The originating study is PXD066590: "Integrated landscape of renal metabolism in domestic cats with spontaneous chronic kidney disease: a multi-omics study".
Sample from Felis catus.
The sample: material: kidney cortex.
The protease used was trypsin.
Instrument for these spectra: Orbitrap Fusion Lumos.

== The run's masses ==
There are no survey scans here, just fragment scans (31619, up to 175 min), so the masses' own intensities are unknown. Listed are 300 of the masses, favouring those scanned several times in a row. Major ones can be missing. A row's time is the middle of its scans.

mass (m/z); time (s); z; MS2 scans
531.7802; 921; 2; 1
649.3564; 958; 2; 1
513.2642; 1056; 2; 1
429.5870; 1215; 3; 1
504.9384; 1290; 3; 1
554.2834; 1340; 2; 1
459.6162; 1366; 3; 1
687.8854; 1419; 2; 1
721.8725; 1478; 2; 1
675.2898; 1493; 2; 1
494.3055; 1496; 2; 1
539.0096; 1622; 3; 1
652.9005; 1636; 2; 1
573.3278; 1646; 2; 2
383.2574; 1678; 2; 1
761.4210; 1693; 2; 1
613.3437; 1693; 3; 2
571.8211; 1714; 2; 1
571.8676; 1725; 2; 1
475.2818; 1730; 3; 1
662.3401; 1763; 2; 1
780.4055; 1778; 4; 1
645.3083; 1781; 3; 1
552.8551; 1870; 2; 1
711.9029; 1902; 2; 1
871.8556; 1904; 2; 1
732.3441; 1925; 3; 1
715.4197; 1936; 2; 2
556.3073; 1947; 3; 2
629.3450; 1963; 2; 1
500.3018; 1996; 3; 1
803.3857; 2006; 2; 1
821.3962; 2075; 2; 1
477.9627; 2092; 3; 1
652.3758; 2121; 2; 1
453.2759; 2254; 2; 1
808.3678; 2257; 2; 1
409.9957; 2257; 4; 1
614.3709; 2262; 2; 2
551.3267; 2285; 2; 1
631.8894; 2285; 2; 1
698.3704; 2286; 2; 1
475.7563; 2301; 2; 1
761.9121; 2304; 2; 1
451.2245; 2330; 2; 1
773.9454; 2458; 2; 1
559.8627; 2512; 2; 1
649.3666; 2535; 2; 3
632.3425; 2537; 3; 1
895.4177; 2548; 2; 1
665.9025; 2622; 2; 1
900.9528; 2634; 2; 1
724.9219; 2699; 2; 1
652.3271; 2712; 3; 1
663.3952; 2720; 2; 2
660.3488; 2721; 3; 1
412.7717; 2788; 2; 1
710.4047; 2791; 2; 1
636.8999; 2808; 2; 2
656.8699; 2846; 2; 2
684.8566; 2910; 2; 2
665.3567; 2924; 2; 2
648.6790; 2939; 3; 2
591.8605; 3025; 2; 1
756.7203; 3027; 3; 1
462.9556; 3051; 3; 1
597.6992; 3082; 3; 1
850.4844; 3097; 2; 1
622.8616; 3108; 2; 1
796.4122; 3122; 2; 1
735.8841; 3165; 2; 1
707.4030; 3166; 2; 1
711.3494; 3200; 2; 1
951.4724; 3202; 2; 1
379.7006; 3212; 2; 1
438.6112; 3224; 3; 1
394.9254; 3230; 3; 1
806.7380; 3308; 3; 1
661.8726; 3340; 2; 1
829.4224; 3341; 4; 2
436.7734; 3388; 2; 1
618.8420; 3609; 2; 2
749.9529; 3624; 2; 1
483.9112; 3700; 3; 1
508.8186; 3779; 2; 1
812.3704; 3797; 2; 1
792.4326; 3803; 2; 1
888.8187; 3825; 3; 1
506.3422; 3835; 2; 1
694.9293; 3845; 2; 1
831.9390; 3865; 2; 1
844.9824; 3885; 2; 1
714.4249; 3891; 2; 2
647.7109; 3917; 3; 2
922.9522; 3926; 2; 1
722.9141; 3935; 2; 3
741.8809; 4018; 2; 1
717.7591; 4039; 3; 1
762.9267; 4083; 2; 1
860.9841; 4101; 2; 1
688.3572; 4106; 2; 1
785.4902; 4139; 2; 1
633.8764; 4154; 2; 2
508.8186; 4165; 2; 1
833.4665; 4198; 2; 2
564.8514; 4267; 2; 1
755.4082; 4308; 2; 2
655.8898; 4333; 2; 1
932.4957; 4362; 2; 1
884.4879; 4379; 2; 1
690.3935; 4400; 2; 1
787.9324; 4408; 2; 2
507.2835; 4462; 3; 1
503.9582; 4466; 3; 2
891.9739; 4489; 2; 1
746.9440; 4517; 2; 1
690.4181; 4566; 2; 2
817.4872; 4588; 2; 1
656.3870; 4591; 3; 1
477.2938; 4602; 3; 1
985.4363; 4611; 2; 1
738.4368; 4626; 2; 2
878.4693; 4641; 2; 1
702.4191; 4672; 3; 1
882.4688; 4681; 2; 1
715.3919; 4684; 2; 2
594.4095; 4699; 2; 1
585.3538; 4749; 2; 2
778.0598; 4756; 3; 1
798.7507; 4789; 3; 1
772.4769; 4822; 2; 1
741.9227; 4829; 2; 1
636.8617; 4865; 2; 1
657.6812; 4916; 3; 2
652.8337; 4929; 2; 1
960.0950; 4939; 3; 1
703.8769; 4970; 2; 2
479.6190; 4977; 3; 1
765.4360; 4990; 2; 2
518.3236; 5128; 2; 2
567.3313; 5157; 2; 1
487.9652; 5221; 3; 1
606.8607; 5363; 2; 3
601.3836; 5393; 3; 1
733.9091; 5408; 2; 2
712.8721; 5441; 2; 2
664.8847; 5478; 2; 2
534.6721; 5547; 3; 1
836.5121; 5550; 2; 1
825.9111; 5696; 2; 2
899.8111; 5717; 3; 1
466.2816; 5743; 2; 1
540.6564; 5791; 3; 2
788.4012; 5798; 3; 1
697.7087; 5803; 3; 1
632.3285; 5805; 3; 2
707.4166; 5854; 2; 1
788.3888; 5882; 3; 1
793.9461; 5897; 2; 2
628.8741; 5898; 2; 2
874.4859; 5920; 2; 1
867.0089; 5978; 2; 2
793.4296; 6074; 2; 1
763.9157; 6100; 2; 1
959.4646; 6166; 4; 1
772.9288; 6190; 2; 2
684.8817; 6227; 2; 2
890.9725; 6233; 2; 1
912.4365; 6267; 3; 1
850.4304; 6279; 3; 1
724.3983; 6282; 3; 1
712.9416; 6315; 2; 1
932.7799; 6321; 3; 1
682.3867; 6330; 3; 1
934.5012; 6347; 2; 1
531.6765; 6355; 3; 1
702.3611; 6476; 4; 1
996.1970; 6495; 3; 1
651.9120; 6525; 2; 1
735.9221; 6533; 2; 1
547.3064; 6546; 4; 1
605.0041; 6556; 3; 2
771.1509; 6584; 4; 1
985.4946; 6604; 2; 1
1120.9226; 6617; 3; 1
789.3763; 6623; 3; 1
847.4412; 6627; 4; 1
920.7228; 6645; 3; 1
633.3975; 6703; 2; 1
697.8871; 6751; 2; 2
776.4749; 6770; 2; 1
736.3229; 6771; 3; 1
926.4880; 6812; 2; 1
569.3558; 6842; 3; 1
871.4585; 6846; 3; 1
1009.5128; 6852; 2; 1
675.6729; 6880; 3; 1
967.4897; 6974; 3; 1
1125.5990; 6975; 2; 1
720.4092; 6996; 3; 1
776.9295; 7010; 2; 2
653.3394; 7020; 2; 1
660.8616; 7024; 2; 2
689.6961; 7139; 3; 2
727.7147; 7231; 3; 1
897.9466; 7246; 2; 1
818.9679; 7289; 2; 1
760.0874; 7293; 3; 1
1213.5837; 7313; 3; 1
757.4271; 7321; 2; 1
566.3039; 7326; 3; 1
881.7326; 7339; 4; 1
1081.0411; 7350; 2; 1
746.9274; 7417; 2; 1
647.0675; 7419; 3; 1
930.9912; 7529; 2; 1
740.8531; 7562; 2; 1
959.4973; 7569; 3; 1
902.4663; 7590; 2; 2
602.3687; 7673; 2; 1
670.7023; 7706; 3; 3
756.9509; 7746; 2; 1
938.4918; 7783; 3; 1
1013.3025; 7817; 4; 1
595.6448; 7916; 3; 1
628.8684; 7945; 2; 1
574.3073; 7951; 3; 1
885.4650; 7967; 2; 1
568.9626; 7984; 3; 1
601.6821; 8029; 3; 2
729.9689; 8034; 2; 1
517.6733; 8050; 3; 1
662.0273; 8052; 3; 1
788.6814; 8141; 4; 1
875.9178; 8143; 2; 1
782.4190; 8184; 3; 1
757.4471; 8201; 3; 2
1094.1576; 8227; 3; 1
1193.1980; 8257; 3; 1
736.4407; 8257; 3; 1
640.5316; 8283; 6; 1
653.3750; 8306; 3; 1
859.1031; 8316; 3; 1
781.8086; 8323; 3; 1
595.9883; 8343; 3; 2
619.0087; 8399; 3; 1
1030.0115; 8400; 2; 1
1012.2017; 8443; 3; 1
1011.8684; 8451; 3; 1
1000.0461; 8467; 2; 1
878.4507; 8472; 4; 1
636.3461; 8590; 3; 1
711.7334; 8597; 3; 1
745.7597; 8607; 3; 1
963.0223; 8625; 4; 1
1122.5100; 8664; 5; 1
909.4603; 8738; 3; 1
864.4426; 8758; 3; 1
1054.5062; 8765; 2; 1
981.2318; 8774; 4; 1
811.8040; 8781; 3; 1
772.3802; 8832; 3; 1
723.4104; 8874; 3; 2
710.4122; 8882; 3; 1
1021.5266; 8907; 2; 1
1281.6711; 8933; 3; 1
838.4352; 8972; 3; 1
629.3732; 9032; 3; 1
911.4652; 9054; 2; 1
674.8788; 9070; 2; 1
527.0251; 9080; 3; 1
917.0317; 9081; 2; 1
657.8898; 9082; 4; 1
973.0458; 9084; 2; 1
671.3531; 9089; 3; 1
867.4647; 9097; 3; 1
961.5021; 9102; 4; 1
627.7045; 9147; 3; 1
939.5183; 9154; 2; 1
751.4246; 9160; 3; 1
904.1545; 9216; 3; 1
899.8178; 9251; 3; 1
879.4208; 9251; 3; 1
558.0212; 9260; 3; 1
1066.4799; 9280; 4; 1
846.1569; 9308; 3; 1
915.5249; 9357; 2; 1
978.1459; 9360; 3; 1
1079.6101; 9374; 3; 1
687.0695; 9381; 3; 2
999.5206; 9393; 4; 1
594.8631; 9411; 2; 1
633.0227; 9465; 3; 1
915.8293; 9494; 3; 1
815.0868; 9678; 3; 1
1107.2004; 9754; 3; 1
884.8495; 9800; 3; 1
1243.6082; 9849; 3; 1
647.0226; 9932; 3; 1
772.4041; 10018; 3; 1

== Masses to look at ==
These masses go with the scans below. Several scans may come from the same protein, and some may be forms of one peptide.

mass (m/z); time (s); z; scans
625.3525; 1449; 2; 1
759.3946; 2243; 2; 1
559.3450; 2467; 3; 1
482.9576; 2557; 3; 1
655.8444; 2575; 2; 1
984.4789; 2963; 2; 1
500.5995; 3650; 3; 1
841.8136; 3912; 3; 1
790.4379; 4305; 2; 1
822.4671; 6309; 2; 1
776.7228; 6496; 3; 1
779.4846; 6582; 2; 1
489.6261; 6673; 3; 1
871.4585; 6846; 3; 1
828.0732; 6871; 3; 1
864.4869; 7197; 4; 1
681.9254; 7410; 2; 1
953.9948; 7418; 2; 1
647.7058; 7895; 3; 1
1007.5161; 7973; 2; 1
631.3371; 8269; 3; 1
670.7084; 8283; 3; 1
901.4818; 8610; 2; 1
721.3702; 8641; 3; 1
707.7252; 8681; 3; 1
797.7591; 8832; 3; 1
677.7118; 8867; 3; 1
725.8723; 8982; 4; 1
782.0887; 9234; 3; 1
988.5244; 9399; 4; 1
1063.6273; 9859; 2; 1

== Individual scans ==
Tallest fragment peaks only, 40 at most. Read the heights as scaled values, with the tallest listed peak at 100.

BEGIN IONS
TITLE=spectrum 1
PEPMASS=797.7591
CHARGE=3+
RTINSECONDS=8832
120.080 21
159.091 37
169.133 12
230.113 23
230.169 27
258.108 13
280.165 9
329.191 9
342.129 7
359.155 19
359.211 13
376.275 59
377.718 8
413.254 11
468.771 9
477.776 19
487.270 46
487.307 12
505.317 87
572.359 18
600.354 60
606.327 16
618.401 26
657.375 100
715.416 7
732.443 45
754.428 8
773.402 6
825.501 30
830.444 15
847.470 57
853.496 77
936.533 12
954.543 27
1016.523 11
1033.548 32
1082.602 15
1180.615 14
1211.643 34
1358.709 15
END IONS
Possible identities:
- (+229.16)-EQIGPVTQEFWDNLEK(+229.16)	95%
Peak assignments: 120.080 = imm. F, 159.091 = imm. W, 230.113 = internal TQ, 230.169 = cleaved tag, 258.108 = internal QE, 359.155 = internal TQE, 359.211 = b1, 376.275 = y1, 487.270 = b2, 487.307 = y2-H2O, 505.317 = y2, 572.359 = a3, 600.354 = b3, 618.401 = y3, 657.375 = b4, 715.416 = y4-NH3, 732.443 = y4, 754.428 = b5, 825.501 = a6, 830.444 = y5-NH3, 847.470 = y5, 853.496 = b6, 936.533 = b7-H2O, 954.543 = b7, 1016.523 = y6-NH3, 1033.548 = y6, 1082.602 = b8, 1180.615 = y7, 1211.643 = b9, 1358.709 = b10

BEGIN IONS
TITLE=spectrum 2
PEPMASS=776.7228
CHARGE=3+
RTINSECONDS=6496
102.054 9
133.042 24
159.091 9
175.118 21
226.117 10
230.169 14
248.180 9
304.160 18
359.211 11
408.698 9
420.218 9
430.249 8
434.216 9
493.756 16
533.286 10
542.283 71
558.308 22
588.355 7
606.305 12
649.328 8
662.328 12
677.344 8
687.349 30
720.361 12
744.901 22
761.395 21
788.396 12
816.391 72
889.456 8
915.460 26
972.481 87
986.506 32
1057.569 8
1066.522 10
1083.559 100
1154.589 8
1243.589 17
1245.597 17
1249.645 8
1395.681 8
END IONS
Possible identities:
- (+229.16)-EAQEEVGLC(+57.02)PPQVEVVC(+57.02)R	99%
Peak assignments: 102.054 = imm. E, 133.042 = imm. C(cam), 175.118 = y1, 226.117 = internal PQ, 230.169 = cleaved tag, 359.211 = b1, 430.249 = b2, 434.216 = y3, 493.756 = y8++, 533.286 = y4, 542.283 = y9++, 558.308 = b3, 662.328 = y5, 687.349 = b4, 761.395 = y6, 788.396 = a5, 816.391 = b5, 889.456 = y7, 915.460 = b6, 972.481 = b7, 986.506 = y8, 1066.522 = y9-NH3, 1083.559 = y9, 1243.589 = y10, 1245.597 = b9, 1395.681 = y12-H2O

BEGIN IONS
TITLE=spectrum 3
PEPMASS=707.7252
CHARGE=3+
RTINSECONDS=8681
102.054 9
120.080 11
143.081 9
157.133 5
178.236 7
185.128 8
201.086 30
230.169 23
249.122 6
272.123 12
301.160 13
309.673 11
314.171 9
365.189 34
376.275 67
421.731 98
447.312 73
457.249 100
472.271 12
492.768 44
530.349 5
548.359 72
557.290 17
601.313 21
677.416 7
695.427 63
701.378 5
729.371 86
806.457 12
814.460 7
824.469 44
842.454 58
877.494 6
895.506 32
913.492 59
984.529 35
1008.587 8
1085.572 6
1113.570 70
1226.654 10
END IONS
Possible identities:
- (+229.16)-NQEQLAAELAEFTAK(+229.16)	99%
Peak assignments: 102.054 = imm. E, 120.080 = imm. F, 143.081 = internal AA, 157.133 = internal LA-CO, 185.128 = internal LA, 201.086 = internal AE, 230.169 = cleaved tag, 249.122 = internal FT, 272.123 = internal AAE, 314.171 = internal AEL, 376.275 = y1, 447.312 = y2, 472.271 = b2, 530.349 = y3-H2O, 548.359 = y3, 601.313 = b3, 677.416 = y4-H2O, 695.427 = y4, 701.378 = a4, 729.371 = b4, 806.457 = y5-H2O, 814.460 = a5, 824.469 = y5, 842.454 = b5, 877.494 = y6-H2O, 895.506 = y6, 913.492 = b6, 984.529 = b7, 1008.587 = y7, 1085.572 = a8, 1113.570 = b8, 1226.654 = b9

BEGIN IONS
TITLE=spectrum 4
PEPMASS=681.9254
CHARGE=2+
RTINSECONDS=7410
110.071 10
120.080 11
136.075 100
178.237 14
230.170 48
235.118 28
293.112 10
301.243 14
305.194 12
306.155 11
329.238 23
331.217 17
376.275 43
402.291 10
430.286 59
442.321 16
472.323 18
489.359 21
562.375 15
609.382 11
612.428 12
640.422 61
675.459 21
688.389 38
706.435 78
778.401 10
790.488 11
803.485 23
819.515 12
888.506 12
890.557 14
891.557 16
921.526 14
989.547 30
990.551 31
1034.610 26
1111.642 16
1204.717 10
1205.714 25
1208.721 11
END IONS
Possible identities:
- (+229.16)-VLMDISVK(+229.16)	99%
Peak assignments: 230.170 = cleaved tag, 301.243 = a1, 329.238 = b1, 376.275 = y1, 442.321 = b2, 562.375 = y3, 675.459 = y4, 688.389 = b4, 790.488 = y5, 888.506 = b6, 921.526 = y6, 1034.610 = y7

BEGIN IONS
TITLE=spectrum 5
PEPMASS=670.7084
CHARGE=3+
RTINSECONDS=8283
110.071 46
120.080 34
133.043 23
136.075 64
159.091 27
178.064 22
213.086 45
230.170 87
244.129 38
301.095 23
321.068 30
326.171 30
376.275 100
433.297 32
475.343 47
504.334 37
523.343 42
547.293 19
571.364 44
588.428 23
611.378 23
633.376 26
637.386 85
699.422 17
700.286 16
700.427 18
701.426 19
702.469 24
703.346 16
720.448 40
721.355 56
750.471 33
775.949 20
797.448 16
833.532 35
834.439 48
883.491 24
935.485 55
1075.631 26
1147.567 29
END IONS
Possible identities:
- (+229.16)-STESSLTPDLLNFK(+229.16)	99%
Peak assignments: 120.080 = imm. F, 230.170 = cleaved tag, 326.171 = internal PDL, 376.275 = y1, 523.343 = y2, 547.293 = b3, 637.386 = y3, 703.346 = b5-H2O, 721.355 = b5, 750.471 = y4, 834.439 = b6, 935.485 = b7, 1075.631 = y7, 1147.567 = b9

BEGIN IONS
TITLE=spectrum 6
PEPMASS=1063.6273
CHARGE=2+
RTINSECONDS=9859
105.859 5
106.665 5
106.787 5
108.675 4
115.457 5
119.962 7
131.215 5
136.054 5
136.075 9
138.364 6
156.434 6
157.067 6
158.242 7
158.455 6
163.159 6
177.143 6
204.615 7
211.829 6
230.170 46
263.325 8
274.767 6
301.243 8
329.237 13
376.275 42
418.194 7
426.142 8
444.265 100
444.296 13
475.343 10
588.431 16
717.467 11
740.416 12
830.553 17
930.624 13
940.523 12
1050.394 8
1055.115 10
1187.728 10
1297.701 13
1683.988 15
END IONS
Possible identities:
- (+229.16)-VDPAQTVQEVLELVK(+229.16)	99%
Peak assignments: 230.170 = cleaved tag, 301.243 = a1, 329.237 = b1, 376.275 = y1, 444.265 = b2, 475.343 = y2, 588.431 = y3, 717.467 = y4, 740.416 = b5, 830.553 = y5, 940.523 = b7, 1055.115 = precursor-NH3++

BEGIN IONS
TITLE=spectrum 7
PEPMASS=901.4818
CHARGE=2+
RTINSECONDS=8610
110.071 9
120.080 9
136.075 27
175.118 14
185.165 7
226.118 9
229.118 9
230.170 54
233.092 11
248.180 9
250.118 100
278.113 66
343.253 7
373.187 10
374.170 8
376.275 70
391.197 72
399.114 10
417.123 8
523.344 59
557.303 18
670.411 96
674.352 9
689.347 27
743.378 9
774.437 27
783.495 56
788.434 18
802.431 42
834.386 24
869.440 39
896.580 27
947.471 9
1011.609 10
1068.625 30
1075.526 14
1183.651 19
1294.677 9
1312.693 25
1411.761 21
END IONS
Possible identities:
- NYIVEDGDIIFFK(+229.16)	99%
Peak assignments: 120.080 = imm. F, 136.075 = imm. Y, 229.118 = internal VE, 230.170 = cleaved tag, 250.118 = a2, 278.113 = b2, 373.187 = b3-H2O, 374.170 = b3-NH3, 376.275 = y1, 391.197 = b3, 417.123 = internal EDGD, 523.344 = y2, 670.411 = y3, 783.495 = y4, 896.580 = y5, 1011.609 = y6, 1068.625 = y7, 1183.651 = y8, 1294.677 = y9-H2O, 1312.693 = y9, 1411.761 = y10

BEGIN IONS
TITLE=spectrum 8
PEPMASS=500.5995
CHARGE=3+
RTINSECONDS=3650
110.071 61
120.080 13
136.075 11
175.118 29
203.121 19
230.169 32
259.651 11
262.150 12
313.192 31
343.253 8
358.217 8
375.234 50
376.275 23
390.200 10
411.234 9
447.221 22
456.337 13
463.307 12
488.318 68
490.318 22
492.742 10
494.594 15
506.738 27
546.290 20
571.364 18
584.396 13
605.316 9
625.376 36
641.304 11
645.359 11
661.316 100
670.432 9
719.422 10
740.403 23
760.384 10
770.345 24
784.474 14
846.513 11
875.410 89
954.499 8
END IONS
Possible identities:
- (+229.16)-C(+57.02)GVDVDHLISR	99%
Peak assignments: 110.071 = imm. H, 175.118 = y1, 230.169 = cleaved tag, 262.150 = y2, 313.192 = y5++, 375.234 = y3, 390.200 = b1, 411.234 = y7-H2O++, 447.221 = b2, 488.318 = y4, 494.594 = precursor-H2O+++, 506.738 = b7++, 546.290 = b3, 625.376 = y5, 661.316 = b4, 740.403 = y6, 760.384 = b5, 875.410 = b6, 954.499 = y8

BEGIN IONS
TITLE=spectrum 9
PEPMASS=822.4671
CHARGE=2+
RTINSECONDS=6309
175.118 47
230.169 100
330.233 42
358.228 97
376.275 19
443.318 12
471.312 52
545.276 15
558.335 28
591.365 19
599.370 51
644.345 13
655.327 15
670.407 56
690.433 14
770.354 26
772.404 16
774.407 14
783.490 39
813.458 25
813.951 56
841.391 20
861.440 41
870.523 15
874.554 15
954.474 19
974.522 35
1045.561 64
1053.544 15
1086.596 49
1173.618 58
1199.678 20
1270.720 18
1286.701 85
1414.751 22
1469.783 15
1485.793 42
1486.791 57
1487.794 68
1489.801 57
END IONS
Possible identities:
- (+229.16)-QLQALSSELAQAR	99%
Peak assignments: 175.118 = y1, 230.169 = cleaved tag, 330.233 = a1, 358.228 = b1, 443.318 = a2, 471.312 = b2, 558.335 = y5, 599.370 = b3, 670.407 = b4, 774.407 = y7, 783.490 = b5, 813.458 = precursor-H2O++, 813.951 = precursor-NH3++, 861.440 = y8, 870.523 = b6, 974.522 = y9, 1045.561 = y10, 1086.596 = b8, 1173.618 = y11, 1199.678 = b9, 1270.720 = b10, 1286.701 = y12

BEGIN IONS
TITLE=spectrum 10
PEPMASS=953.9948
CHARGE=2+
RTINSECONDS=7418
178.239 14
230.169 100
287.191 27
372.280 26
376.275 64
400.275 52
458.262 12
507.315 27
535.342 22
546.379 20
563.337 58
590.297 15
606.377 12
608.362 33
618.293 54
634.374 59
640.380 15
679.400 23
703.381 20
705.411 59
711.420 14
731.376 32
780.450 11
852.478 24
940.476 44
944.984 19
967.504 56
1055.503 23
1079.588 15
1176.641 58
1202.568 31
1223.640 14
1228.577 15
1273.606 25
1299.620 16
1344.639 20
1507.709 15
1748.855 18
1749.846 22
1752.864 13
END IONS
Possible identities:
- (+229.16)-GLYAAFDC(+57.02)TATMK(+229.16)	99%
Peak assignments: 230.169 = cleaved tag, 287.191 = b1, 372.280 = a2, 376.275 = y1, 400.275 = b2, 507.315 = y2, 535.342 = a3, 563.337 = b3, 606.377 = a4, 608.362 = y3, 634.374 = b4, 679.400 = y4, 705.411 = b5, 780.450 = y5, 852.478 = b6, 940.476 = y6, 944.984 = precursor-H2O++, 967.504 = b7, 1055.503 = y7, 1202.568 = y8, 1228.577 = b9, 1273.606 = y9, 1299.620 = b10, 1344.639 = y10, 1507.709 = y11

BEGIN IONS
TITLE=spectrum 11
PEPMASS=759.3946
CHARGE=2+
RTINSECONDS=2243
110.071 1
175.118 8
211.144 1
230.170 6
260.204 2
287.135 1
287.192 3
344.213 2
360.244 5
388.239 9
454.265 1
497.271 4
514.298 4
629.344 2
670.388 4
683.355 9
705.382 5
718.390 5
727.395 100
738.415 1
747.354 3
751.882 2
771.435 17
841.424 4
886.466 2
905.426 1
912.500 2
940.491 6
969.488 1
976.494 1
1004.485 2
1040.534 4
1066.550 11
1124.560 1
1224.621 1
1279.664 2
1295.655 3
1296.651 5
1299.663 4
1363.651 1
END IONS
Possible identities:
- (+229.16)-GTPM(+15.99)DTGVPLER	99%
Peak assignments: 175.118 = y1, 230.170 = cleaved tag, 287.135 = y2-NH3, 287.192 = b1, 360.244 = a2, 388.239 = b2, 497.271 = y4-NH3, 514.298 = y4, 670.388 = y6, 683.355 = b5-CH4SO, 727.395 = precursor-CH4SO++, 747.354 = b5, 771.435 = y7, 841.424 = b7-CH4SO, 886.466 = y8, 905.426 = b7, 940.491 = b8-CH4SO, 976.494 = a8, 1004.485 = b8, 1066.550 = y10-CH4SO, 1279.664 = b11-CH4SO

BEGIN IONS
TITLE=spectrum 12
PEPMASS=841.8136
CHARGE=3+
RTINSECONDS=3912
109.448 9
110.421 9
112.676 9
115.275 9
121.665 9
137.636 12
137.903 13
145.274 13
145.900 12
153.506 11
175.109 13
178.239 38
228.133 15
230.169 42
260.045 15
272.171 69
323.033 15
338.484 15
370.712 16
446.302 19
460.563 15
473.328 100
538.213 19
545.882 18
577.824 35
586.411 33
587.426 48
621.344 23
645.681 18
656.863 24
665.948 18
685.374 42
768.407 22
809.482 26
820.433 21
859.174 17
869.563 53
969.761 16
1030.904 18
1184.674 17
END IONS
Possible identities:
- (+229.16)-K(+229.16)PPEEDSAGPSTPSVLPK(+229.16)	90%
Peak assignments: 230.169 = cleaved tag, 473.328 = y2, 577.824 = b6++, 586.411 = y3, 587.426 = b1, 621.344 = b7++, 656.863 = b8++, 685.374 = b9++, 768.407 = b11-H2O++, 869.563 = y6

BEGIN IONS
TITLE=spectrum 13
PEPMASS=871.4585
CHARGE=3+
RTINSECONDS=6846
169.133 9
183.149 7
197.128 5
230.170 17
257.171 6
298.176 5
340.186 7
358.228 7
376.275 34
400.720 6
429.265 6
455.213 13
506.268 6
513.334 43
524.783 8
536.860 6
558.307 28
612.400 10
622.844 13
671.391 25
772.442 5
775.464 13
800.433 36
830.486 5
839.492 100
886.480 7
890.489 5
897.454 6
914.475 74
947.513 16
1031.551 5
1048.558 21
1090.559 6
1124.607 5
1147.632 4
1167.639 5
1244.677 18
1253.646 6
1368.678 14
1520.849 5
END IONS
Possible identities:
- (+229.16)-QAEIENPLEDPVTGDYVHK(+229.16)	99%
Peak assignments: 169.133 = internal PV-CO, 197.128 = internal PV, 230.170 = cleaved tag, 257.171 = y2++, 298.176 = internal PVT, 340.186 = internal PLE, 358.228 = b1, 376.275 = y1, 429.265 = b2, 455.213 = internal PLED, 513.334 = y2, 524.783 = y7++, 558.307 = b3, 612.400 = y3, 622.844 = y9++, 671.391 = b4, 772.442 = a5, 775.464 = y4, 800.433 = b5, 886.480 = a6, 890.489 = y5, 897.454 = b6-NH3, 914.475 = b6, 947.513 = y6, 1048.558 = y7, 1124.607 = b8, 1147.632 = y8, 1244.677 = y9, 1253.646 = b9, 1368.678 = b10

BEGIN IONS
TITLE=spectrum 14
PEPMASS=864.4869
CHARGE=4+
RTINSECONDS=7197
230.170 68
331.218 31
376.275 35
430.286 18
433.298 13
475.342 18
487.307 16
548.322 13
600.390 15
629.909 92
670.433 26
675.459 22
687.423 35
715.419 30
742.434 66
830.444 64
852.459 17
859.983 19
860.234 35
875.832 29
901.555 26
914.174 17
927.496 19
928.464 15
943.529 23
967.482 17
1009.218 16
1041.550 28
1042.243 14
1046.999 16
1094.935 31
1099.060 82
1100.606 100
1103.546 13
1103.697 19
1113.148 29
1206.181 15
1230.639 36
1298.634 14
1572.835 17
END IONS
Possible identities:
- (+229.16)-TVGIDDLTGEPLIQREDDK(+229.16)PETVVK(+229.16)	99%
Peak assignments: 230.170 = cleaved tag, 331.218 = b1, 376.275 = y1, 430.286 = b2, 475.342 = y2, 487.307 = b3, 600.390 = b4, 629.909 = y7++, 675.459 = y4, 687.423 = y8++, 715.419 = b5, 742.434 = y15+++, 830.444 = b6, 859.983 = precursor-H2O++++, 860.234 = precursor-NH3++++, 875.832 = y19+++, 901.555 = y6, 914.174 = y20+++, 927.496 = b21+++, 943.529 = b7, 1009.218 = y23+++, 1041.550 = b17++, 1042.243 = y24+++, 1099.060 = b18++, 1113.148 = y15++, 1206.181 = y17++, 1230.639 = b10

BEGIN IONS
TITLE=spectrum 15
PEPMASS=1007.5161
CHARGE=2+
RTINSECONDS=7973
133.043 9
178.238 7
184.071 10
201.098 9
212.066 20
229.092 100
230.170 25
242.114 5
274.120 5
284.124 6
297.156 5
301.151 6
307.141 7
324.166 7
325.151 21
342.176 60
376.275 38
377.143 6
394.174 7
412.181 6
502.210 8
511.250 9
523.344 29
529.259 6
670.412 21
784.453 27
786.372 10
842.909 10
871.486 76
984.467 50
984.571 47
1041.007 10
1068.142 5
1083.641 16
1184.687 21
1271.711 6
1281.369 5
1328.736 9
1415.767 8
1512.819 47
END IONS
Possible identities:
- NNLC(+57.02)PSGSTVISNFFK(+229.16)	99%
Peak assignments: 133.043 = imm. C(cam), 201.098 = a2, 212.066 = b2-NH3, 229.092 = b2, 230.170 = cleaved tag, 242.114 = internal PSG, 274.120 = internal LC(+57.02), 324.166 = b3-H2O, 325.151 = b3-NH3, 342.176 = b3, 376.275 = y1, 502.210 = b4, 523.344 = y2, 529.259 = internal PSGSTV, 670.412 = y3, 784.453 = y4, 871.486 = y5, 984.571 = y6, 1083.641 = y7, 1184.687 = y8, 1271.711 = y9, 1328.736 = y10, 1415.767 = y11, 1512.819 = y12

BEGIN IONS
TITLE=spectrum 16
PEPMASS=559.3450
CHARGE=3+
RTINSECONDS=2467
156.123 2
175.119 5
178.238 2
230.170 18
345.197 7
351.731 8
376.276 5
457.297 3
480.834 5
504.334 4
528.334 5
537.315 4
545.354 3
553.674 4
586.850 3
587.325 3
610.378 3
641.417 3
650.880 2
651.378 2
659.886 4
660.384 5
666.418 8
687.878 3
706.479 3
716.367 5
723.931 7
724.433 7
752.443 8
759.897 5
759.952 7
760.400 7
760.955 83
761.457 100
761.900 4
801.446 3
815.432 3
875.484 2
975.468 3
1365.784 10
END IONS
Possible identities:
- (+229.16)-DLEEVK(+229.16)QK(+229.16)	90%
Peak assignments: 230.170 = cleaved tag, 345.197 = b1, 376.276 = y1, 480.834 = y4++, 504.334 = y2, 545.354 = y5++, 553.674 = precursor-NH3+++, 586.850 = b6++, 587.325 = b3, 650.880 = b7++, 651.378 = b7++ isotope, 666.418 = y7++, 716.367 = b4, 815.432 = b5

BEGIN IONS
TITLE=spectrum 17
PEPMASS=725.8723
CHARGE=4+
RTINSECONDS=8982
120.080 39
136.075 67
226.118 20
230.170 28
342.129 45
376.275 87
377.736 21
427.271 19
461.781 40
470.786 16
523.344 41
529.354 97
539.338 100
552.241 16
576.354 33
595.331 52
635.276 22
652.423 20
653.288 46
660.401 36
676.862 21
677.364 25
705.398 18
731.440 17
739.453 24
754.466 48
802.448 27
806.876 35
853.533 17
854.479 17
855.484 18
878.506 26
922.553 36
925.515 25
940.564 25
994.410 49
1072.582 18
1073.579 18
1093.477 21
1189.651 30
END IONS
Possible identities:
- HGEEVTPEDVLSAAIYPDVFAHFK(+229.16)	90%
Peak assignments: 120.080 = imm. F, 136.075 = imm. Y, 230.170 = cleaved tag, 342.129 = internal PED, 376.275 = y1, 523.344 = y2, 552.241 = b5, 595.331 = y8++, 635.276 = b6-H2O, 653.288 = b6, 660.401 = y3, 676.862 = y9++, 677.364 = y9++ isotope, 731.440 = y4, 878.506 = y5, 994.410 = b9, 1093.477 = b10, 1189.651 = y8

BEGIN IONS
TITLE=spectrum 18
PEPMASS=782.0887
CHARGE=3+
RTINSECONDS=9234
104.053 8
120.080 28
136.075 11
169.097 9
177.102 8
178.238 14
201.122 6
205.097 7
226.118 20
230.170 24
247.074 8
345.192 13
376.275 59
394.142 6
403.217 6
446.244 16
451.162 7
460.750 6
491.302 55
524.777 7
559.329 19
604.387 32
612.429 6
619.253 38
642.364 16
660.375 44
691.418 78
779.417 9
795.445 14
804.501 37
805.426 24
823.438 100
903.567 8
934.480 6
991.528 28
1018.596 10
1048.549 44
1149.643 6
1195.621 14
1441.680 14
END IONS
Possible identities:
- (+229.16)-TDITYPAGFMDVISIDK(+229.16)	99%
Peak assignments: 104.053 = imm. M, 120.080 = imm. F, 136.075 = imm. Y, 169.097 = internal PA, 177.102 = internal GF-CO, 201.122 = internal IS, 205.097 = internal GF, 226.118 = internal PAG, 230.170 = cleaved tag, 247.074 = internal MD, 376.275 = y1, 394.142 = internal FMD, 446.244 = b2, 451.162 = internal GFMD, 491.302 = y2, 559.329 = b3, 604.387 = y3, 619.253 = internal PAGFMD, 642.364 = b4-H2O, 660.375 = b4, 691.418 = y4, 795.445 = a5, 804.501 = y5, 805.426 = b5-H2O, 823.438 = b5, 903.567 = y6, 991.528 = b7, 1018.596 = y7, 1048.549 = b8, 1149.643 = y8, 1195.621 = b9, 1441.680 = b11

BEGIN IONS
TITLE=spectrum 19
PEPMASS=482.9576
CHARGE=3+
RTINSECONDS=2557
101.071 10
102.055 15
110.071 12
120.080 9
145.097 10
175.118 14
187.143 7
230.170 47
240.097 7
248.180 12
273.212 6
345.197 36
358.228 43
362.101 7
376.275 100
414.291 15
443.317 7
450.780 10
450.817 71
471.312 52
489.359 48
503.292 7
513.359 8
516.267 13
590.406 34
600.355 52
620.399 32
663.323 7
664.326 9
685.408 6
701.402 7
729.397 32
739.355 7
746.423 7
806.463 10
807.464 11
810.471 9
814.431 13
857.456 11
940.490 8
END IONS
Possible identities:
- (+229.16)-QIEEQTLK(+229.16)	99%
Peak assignments: 101.071 = imm. Q, 102.055 = imm. E, 230.170 = cleaved tag, 358.228 = b1, 376.275 = y1, 443.317 = a2, 471.312 = b2, 489.359 = y2, 590.406 = y3, 600.355 = b3, 701.402 = a4, 729.397 = b4, 857.456 = b5, 940.490 = b6-H2O

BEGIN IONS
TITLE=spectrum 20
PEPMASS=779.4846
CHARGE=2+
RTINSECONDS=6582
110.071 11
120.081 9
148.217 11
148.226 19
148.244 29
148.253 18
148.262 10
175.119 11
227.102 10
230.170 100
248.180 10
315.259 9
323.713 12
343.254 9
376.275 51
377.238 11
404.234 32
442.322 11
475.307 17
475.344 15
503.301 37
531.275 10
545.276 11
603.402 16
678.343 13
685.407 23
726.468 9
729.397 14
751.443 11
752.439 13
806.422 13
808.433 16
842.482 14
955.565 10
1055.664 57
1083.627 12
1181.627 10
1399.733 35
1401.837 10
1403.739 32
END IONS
Possible identities:
- (+229.16)-SSVPELIQVK(+229.16)	99%
Peak assignments: 230.170 = cleaved tag, 376.275 = y1, 404.234 = b2, 475.307 = a3, 475.344 = y2, 503.301 = b3, 603.402 = y3, 729.397 = b5, 842.482 = b6, 955.565 = b7, 1055.664 = y7, 1083.627 = b8

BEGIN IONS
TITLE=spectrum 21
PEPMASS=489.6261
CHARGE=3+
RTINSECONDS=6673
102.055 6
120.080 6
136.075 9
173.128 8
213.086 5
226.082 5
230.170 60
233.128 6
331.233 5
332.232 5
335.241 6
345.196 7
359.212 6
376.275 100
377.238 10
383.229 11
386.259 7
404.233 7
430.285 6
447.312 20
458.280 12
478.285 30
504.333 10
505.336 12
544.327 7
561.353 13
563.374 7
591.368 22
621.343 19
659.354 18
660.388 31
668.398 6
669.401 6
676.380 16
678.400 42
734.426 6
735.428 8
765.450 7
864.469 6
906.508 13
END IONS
Possible identities:
- (+229.16)-FTISIDNAK(+229.16)	99%
Peak assignments: 120.080 = imm. F, 230.170 = cleaved tag, 376.275 = y1, 377.238 = b1, 430.285 = y2-NH3, 447.312 = y2, 478.285 = b2, 544.327 = y3-NH3, 561.353 = y3, 563.374 = a3, 591.368 = b3, 659.354 = y4-NH3, 660.388 = b4-H2O, 676.380 = y4, 678.400 = b4, 906.508 = b6

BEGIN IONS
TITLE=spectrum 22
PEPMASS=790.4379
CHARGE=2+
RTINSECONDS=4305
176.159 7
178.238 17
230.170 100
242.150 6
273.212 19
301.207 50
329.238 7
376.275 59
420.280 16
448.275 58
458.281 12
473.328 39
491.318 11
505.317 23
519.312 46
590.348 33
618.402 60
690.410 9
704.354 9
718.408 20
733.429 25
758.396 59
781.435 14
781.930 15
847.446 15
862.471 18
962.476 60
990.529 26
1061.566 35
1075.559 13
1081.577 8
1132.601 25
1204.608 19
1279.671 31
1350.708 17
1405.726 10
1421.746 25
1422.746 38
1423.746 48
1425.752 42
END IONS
Possible identities:
- (+229.16)-AFAAQEDLEK(+229.16)	99%
Peak assignments: 230.170 = cleaved tag, 273.212 = a1, 301.207 = b1, 376.275 = y1, 420.280 = a2, 448.275 = b2, 491.318 = a3, 505.317 = y2, 519.312 = b3, 590.348 = b4, 618.402 = y3, 690.410 = a5, 718.408 = b5, 733.429 = y4, 781.435 = precursor-H2O++, 781.930 = precursor-NH3++, 847.446 = b6, 862.471 = y5, 962.476 = b7, 990.529 = y6, 1061.566 = y7, 1075.559 = b8, 1132.601 = y8, 1204.608 = b9, 1279.671 = y9

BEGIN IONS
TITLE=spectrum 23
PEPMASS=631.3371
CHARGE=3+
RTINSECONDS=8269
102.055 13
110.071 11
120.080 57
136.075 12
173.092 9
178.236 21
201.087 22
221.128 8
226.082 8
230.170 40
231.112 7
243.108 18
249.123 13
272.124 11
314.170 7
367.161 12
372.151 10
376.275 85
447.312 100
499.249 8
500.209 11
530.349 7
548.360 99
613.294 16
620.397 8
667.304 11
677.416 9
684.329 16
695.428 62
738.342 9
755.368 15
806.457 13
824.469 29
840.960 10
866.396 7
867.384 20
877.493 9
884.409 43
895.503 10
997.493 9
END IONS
Against scan 3, the neutral mass is about 229.16 Da lighter. Shared peaks include that scan's y1, y2, y3, y4, y5 and y6. Moved by the same mass: that scan's b2 to 243.108, b3 to 372.151, b4 to 500.209, b5 to 613.294, b6 to 684.329.
Possible identities:
- NQEQLAAELAEFTAK(+229.16)	99%
Peak assignments: 102.055 = imm. E, 120.080 = imm. F, 173.092 = internal TA, 201.087 = internal AE, 221.128 = internal FT-CO, 226.082 = b2-NH3, 230.170 = cleaved tag, 231.112 = internal FT-H2O, 243.108 = b2, 249.123 = internal FT, 272.124 = internal AAE, 314.170 = internal AEL, 372.151 = b3, 376.275 = y1, 447.312 = y2, 499.249 = internal QEQL, 500.209 = b4, 530.349 = y3-H2O, 548.360 = y3, 613.294 = b5, 667.304 = b6-NH3, 677.416 = y4-H2O, 684.329 = b6, 695.428 = y4, 738.342 = b7-NH3, 755.368 = b7, 806.457 = y5-H2O, 824.469 = y5, 866.396 = b8-H2O, 867.384 = b8-NH3, 877.493 = y6-H2O, 884.409 = b8, 895.503 = y6, 997.493 = b9

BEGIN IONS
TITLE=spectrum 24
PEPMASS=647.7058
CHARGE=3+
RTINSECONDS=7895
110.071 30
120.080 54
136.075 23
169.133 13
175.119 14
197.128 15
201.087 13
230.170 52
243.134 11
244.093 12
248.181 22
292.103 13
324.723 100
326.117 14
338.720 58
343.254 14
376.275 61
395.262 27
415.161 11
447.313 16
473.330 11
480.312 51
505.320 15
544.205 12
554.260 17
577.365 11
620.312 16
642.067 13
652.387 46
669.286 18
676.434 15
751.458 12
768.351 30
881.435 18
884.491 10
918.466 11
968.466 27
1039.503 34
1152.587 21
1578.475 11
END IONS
Possible identities:
- (+229.16)-LHPVILASIVDSYER	99%
Peak assignments: 110.071 = imm. H, 136.075 = imm. Y, 169.133 = internal PV-CO, 175.119 = y1, 197.128 = internal PV, 230.170 = cleaved tag, 338.720 = b4++, 343.254 = b1, 395.262 = b5++, 480.312 = b2, 554.260 = y4, 577.365 = b3, 669.286 = y5, 676.434 = b4, 768.351 = y6, 881.435 = y7, 968.466 = y8, 1039.503 = y9, 1152.587 = y10

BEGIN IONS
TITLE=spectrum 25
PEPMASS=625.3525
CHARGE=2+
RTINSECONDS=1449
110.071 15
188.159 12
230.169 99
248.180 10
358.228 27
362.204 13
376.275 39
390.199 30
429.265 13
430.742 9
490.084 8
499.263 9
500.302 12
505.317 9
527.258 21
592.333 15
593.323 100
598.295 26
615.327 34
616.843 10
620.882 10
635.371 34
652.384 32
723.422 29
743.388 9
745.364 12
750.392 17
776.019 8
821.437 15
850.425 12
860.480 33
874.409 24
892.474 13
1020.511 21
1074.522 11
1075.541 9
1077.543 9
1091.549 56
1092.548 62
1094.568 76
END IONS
Possible identities:
- (+229.16)-QAADQMK(+229.16)	99%
Peak assignments: 230.169 = cleaved tag, 358.228 = b1, 376.275 = y1, 429.265 = b2, 500.302 = b3, 615.327 = b4, 616.843 = precursor-NH3++, 635.371 = y3, 743.388 = b5, 821.437 = y5, 892.474 = y6

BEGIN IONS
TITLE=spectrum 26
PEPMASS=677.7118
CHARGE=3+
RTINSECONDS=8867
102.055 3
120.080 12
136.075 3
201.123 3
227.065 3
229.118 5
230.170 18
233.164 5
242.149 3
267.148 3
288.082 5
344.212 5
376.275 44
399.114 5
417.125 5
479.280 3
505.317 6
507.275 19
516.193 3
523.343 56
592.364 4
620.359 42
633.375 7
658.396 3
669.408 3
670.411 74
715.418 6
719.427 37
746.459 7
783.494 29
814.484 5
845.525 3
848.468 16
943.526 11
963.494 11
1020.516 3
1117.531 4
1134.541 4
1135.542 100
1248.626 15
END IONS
Compared with scan 7, this peptide measures about 229.16 Da heavier. Shared peaks include scan 7's y1, y2, y3 and y4. Moved by the same mass: scan 7's b2 to 507.275, b3 to 620.359.
Possible identities:
- (+229.16)-NYIVEDGDIIFFK(+229.16)	99%
Peak assignments: 102.055 = imm. E, 120.080 = imm. F, 136.075 = imm. Y, 201.123 = internal VE-CO, 229.118 = internal VE, 230.170 = cleaved tag, 288.082 = internal DGD, 344.212 = b1, 376.275 = y1, 417.125 = internal EDGD, 479.280 = a2, 507.275 = b2, 523.343 = y2, 592.364 = a3, 620.359 = b3, 670.411 = y3, 719.427 = b4, 783.494 = y4, 848.468 = b5, 963.494 = b6, 1020.516 = b7, 1117.531 = b8-H2O, 1135.542 = b8, 1248.626 = b9

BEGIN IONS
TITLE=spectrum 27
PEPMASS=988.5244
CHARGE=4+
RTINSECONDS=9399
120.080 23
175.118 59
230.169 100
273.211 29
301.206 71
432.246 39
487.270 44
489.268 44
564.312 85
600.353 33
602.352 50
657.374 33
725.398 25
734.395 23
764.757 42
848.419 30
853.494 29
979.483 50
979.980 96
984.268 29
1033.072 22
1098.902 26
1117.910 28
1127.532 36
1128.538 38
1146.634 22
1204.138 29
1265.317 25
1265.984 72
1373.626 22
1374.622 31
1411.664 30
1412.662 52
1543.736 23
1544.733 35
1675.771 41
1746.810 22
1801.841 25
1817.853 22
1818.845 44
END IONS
Compared with scan 1, this peptide measures about 1559.81 Da heavier. The peaks in common include scan 1's b2, b3, b4 and b6.
Possible identities:
- (+229.16)-EQIGPVTQEFWDNLEK(+229.16)ETEVLRQEMSK(+229.16)	90%
Peak assignments: 120.080 = imm. F, 230.169 = cleaved tag, 487.270 = b2, 600.353 = b3, 657.374 = b4, 725.398 = y10++, 764.757 = y15+++, 853.494 = b6, 984.268 = precursor-NH3++++, 1033.072 = y13++, 1098.902 = y23+++, 1117.910 = y24+++, 1146.634 = y15++, 1204.138 = y16++

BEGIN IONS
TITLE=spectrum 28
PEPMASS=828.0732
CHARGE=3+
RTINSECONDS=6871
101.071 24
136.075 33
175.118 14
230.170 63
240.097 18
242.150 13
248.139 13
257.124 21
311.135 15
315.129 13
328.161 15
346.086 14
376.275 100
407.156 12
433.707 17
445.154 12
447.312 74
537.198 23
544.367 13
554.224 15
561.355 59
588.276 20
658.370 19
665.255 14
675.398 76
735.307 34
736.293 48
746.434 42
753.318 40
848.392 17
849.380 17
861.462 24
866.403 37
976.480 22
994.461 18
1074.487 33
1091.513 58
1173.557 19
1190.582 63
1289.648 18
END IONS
Possible identities:
- QFYDQALQQAVVDDDANNAK(+229.16)	99%
Peak assignments: 101.071 = a1, 136.075 = imm. Y, 230.170 = cleaved tag, 242.150 = internal LQ, 248.139 = a2, 257.124 = internal QQ, 315.129 = internal DQA, 328.161 = internal QQA, 346.086 = internal DDD, 376.275 = y1, 407.156 = internal YDQ, 445.154 = internal VDDD, 447.312 = y2, 537.198 = b4-NH3, 554.224 = b4, 561.355 = y3, 658.370 = y4-NH3, 665.255 = b5-NH3, 675.398 = y4, 735.307 = b6-H2O, 736.293 = b6-NH3, 746.434 = y5, 753.318 = b6, 848.392 = b7-H2O, 849.380 = b7-NH3, 861.462 = y6, 866.403 = b7, 976.480 = y7, 994.461 = b8, 1074.487 = y8-NH3, 1091.513 = y8, 1173.557 = y9-NH3, 1190.582 = y9, 1289.648 = y10

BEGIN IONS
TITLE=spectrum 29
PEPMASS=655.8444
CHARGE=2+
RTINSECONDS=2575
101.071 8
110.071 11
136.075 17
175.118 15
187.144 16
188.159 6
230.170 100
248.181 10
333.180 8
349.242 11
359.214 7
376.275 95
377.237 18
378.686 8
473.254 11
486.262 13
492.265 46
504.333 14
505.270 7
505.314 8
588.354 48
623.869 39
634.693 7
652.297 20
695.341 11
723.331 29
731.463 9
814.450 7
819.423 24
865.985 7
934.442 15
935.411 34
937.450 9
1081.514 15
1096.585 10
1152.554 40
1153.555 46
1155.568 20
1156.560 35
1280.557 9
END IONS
Possible identities:
- (+229.16)-FDC(+57.02)APDK(+229.16)	99%
Peak assignments: 230.170 = cleaved tag, 349.242 = a1, 376.275 = y1, 377.237 = b1, 492.265 = b2, 588.354 = y3, 652.297 = b3, 695.341 = a4, 723.331 = b4, 819.423 = y5, 934.442 = y6, 935.411 = b6

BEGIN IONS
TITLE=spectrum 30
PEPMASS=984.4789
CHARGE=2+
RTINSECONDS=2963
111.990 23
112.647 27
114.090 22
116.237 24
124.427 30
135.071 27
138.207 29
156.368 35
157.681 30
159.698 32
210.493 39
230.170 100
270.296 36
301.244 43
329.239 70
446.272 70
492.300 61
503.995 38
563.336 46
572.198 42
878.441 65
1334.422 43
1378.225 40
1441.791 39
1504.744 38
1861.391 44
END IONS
Possible identities:
- (+229.16)-VYAEADSQENADSLAR	90%
Peak assignments: 230.170 = cleaved tag, 301.244 = a1, 329.239 = b1, 446.272 = y4, 492.300 = b2, 563.336 = b3, 878.441 = b6

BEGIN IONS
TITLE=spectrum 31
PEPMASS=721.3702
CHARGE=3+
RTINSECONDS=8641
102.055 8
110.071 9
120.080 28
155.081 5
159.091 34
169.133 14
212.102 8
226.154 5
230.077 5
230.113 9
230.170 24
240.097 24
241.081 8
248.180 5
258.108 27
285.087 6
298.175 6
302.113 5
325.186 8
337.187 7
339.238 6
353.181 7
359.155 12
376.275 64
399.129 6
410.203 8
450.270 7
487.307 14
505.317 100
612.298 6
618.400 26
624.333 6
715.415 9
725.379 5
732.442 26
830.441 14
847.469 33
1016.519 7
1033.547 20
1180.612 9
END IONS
Relative to scan 1, this peptide measures about 229.17 Da lighter. Recurring here: scan 1's y1, y2, y3, y4, y5, y6 and y7. Moved by the same mass: that scan's b2 to 258.108, b6 to 624.333, b7 to 725.379.
Possible identities:
- EQIGPVTQEFWDNLEK(+229.16)	90%
- EQLGPVTQEFWDNLEK(+229.16)	5%
These differ only by I and L, which have the same mass.
Peak assignments, assuming the first: 102.055 = a1, 120.080 = imm. F, 155.081 = internal GP, 159.091 = imm. W, 230.077 = internal DN, 230.113 = a2, 230.170 = cleaved tag, 240.097 = b2-H2O, 241.081 = b2-NH3, 258.108 = b2, 298.175 = internal PVT, 302.113 = internal WD, 353.181 = b3-H2O, 359.155 = internal TQE, 376.275 = y1, 410.203 = b4-H2O, 487.307 = y2-H2O, 505.317 = y2, 618.400 = y3, 624.333 = b6, 715.415 = y4-NH3, 725.379 = b7, 732.442 = y4, 830.441 = y5-NH3, 847.469 = y5, 1016.519 = y6-NH3, 1033.547 = y6, 1180.612 = y7

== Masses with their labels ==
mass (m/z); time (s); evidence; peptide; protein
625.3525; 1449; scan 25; (+229.16)-QAADQMK(+229.16); RDX
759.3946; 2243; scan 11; (+229.16)-GTPM(+15.99)DTGVPLER; pyruvate carboxylase (A0ABI8ASF2)
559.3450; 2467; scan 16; (+229.16)-DLEEVK(+229.16)QK(+229.16); APOA1
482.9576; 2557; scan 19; (+229.16)-QIEEQTLK(+229.16); RDX
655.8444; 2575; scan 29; (+229.16)-FDC(+57.02)APDK(+229.16); GAA
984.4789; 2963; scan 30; (+229.16)-VYAEADSQENADSLAR; PGM3
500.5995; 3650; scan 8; (+229.16)-C(+57.02)GVDVDHLISR; Solute carrier family 26 member 6 (A0ABI8ACV7)
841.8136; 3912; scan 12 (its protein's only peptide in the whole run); (+229.16)-K(+229.16)PPEEDSAGPSTPSVLPK(+229.16); SELENOS (rests on one peptide)
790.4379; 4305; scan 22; (+229.16)-AFAAQEDLEK(+229.16); RDX
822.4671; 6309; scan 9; (+229.16)-QLQALSSELAQAR; RDX
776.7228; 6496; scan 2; (+229.16)-EAQEEVGLC(+57.02)PPQVEVVC(+57.02)R; NUDT7
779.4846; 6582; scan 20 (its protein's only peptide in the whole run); (+229.16)-SSVPELIQVK(+229.16); SLC1A5 (rests on one peptide)
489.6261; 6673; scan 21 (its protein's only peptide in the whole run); (+229.16)-FTISIDNAK(+229.16); IgH variable region (A0A291NGY3) (rests on one peptide)
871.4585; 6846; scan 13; (+229.16)-QAEIENPLEDPVTGDYVHK(+229.16); ATP6V0A1
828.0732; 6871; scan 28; QFYDQALQQAVVDDDANNAK(+229.16); CD81
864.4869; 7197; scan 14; (+229.16)-TVGIDDLTGEPLIQREDDK(+229.16)PETVVK(+229.16); AK3
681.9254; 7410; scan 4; (+229.16)-VLMDISVK(+229.16); PGM3
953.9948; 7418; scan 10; (+229.16)-GLYAAFDC(+57.02)TATMK(+229.16); pyruvate carboxylase (A0ABI8ASF2)
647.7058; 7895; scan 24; (+229.16)-LHPVILASIVDSYER; EIF3F
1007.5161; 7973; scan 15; NNLC(+57.02)PSGSTVISNFFK(+229.16); CD81
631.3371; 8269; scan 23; NQEQLAAELAEFTAK(+229.16); RDX
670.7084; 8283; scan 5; (+229.16)-STESSLTPDLLNFK(+229.16); MPRIP
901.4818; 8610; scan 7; NYIVEDGDIIFFK(+229.16); OLA1
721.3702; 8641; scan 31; EQIGPVTQEFWDNLEK(+229.16); APOA1
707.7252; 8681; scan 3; (+229.16)-NQEQLAAELAEFTAK(+229.16); RDX
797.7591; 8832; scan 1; (+229.16)-EQIGPVTQEFWDNLEK(+229.16); APOA1
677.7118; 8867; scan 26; (+229.16)-NYIVEDGDIIFFK(+229.16); OLA1
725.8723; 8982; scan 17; HGEEVTPEDVLSAAIYPDVFAHFK(+229.16); pyruvate carboxylase (A0ABI8ASF2)
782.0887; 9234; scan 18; (+229.16)-TDITYPAGFMDVISIDK(+229.16); RPS4X
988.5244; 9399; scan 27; (+229.16)-EQIGPVTQEFWDNLEK(+229.16)ETEVLRQEMSK(+229.16); APOA1
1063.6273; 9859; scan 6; (+229.16)-VDPAQTVQEVLELVK(+229.16); PM20D1

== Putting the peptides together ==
- Scans 1, 16, 27 and 31: 3 peptides of Apolipoprotein A-I (APOA1, A0ABI7YH13). These scans cover residues 135-169 of its 316 residues.
- Scans 3, 9, 19, 22, 23 and 25: 5 peptides of FERM domain-containing protein (RDX, A0ABI7XKC6). These scans cover residues 353-360, 406-427, 449-458 and 527-539 of its 604 residues.
- Scans 4 and 30: 2 peptides of Phosphoacetylglucosamine mutase (PGM3, A0ABI7XB34). These scans cover residues 105-112 and 507-522 of its 542 residues.
- Scans 10, 11 and 17: 3 peptides of pyruvate carboxylase (PC, A0ABI8ASF2). These scans cover residues 884-895, 908-920 and 1063-1086 of its 1243 residues.
- Scans 15 and 28: 2 peptides of Tetraspanin (CD81, A0ABI7W5T5). These scans cover residues 196-215 and 243-258 of its 307 residues.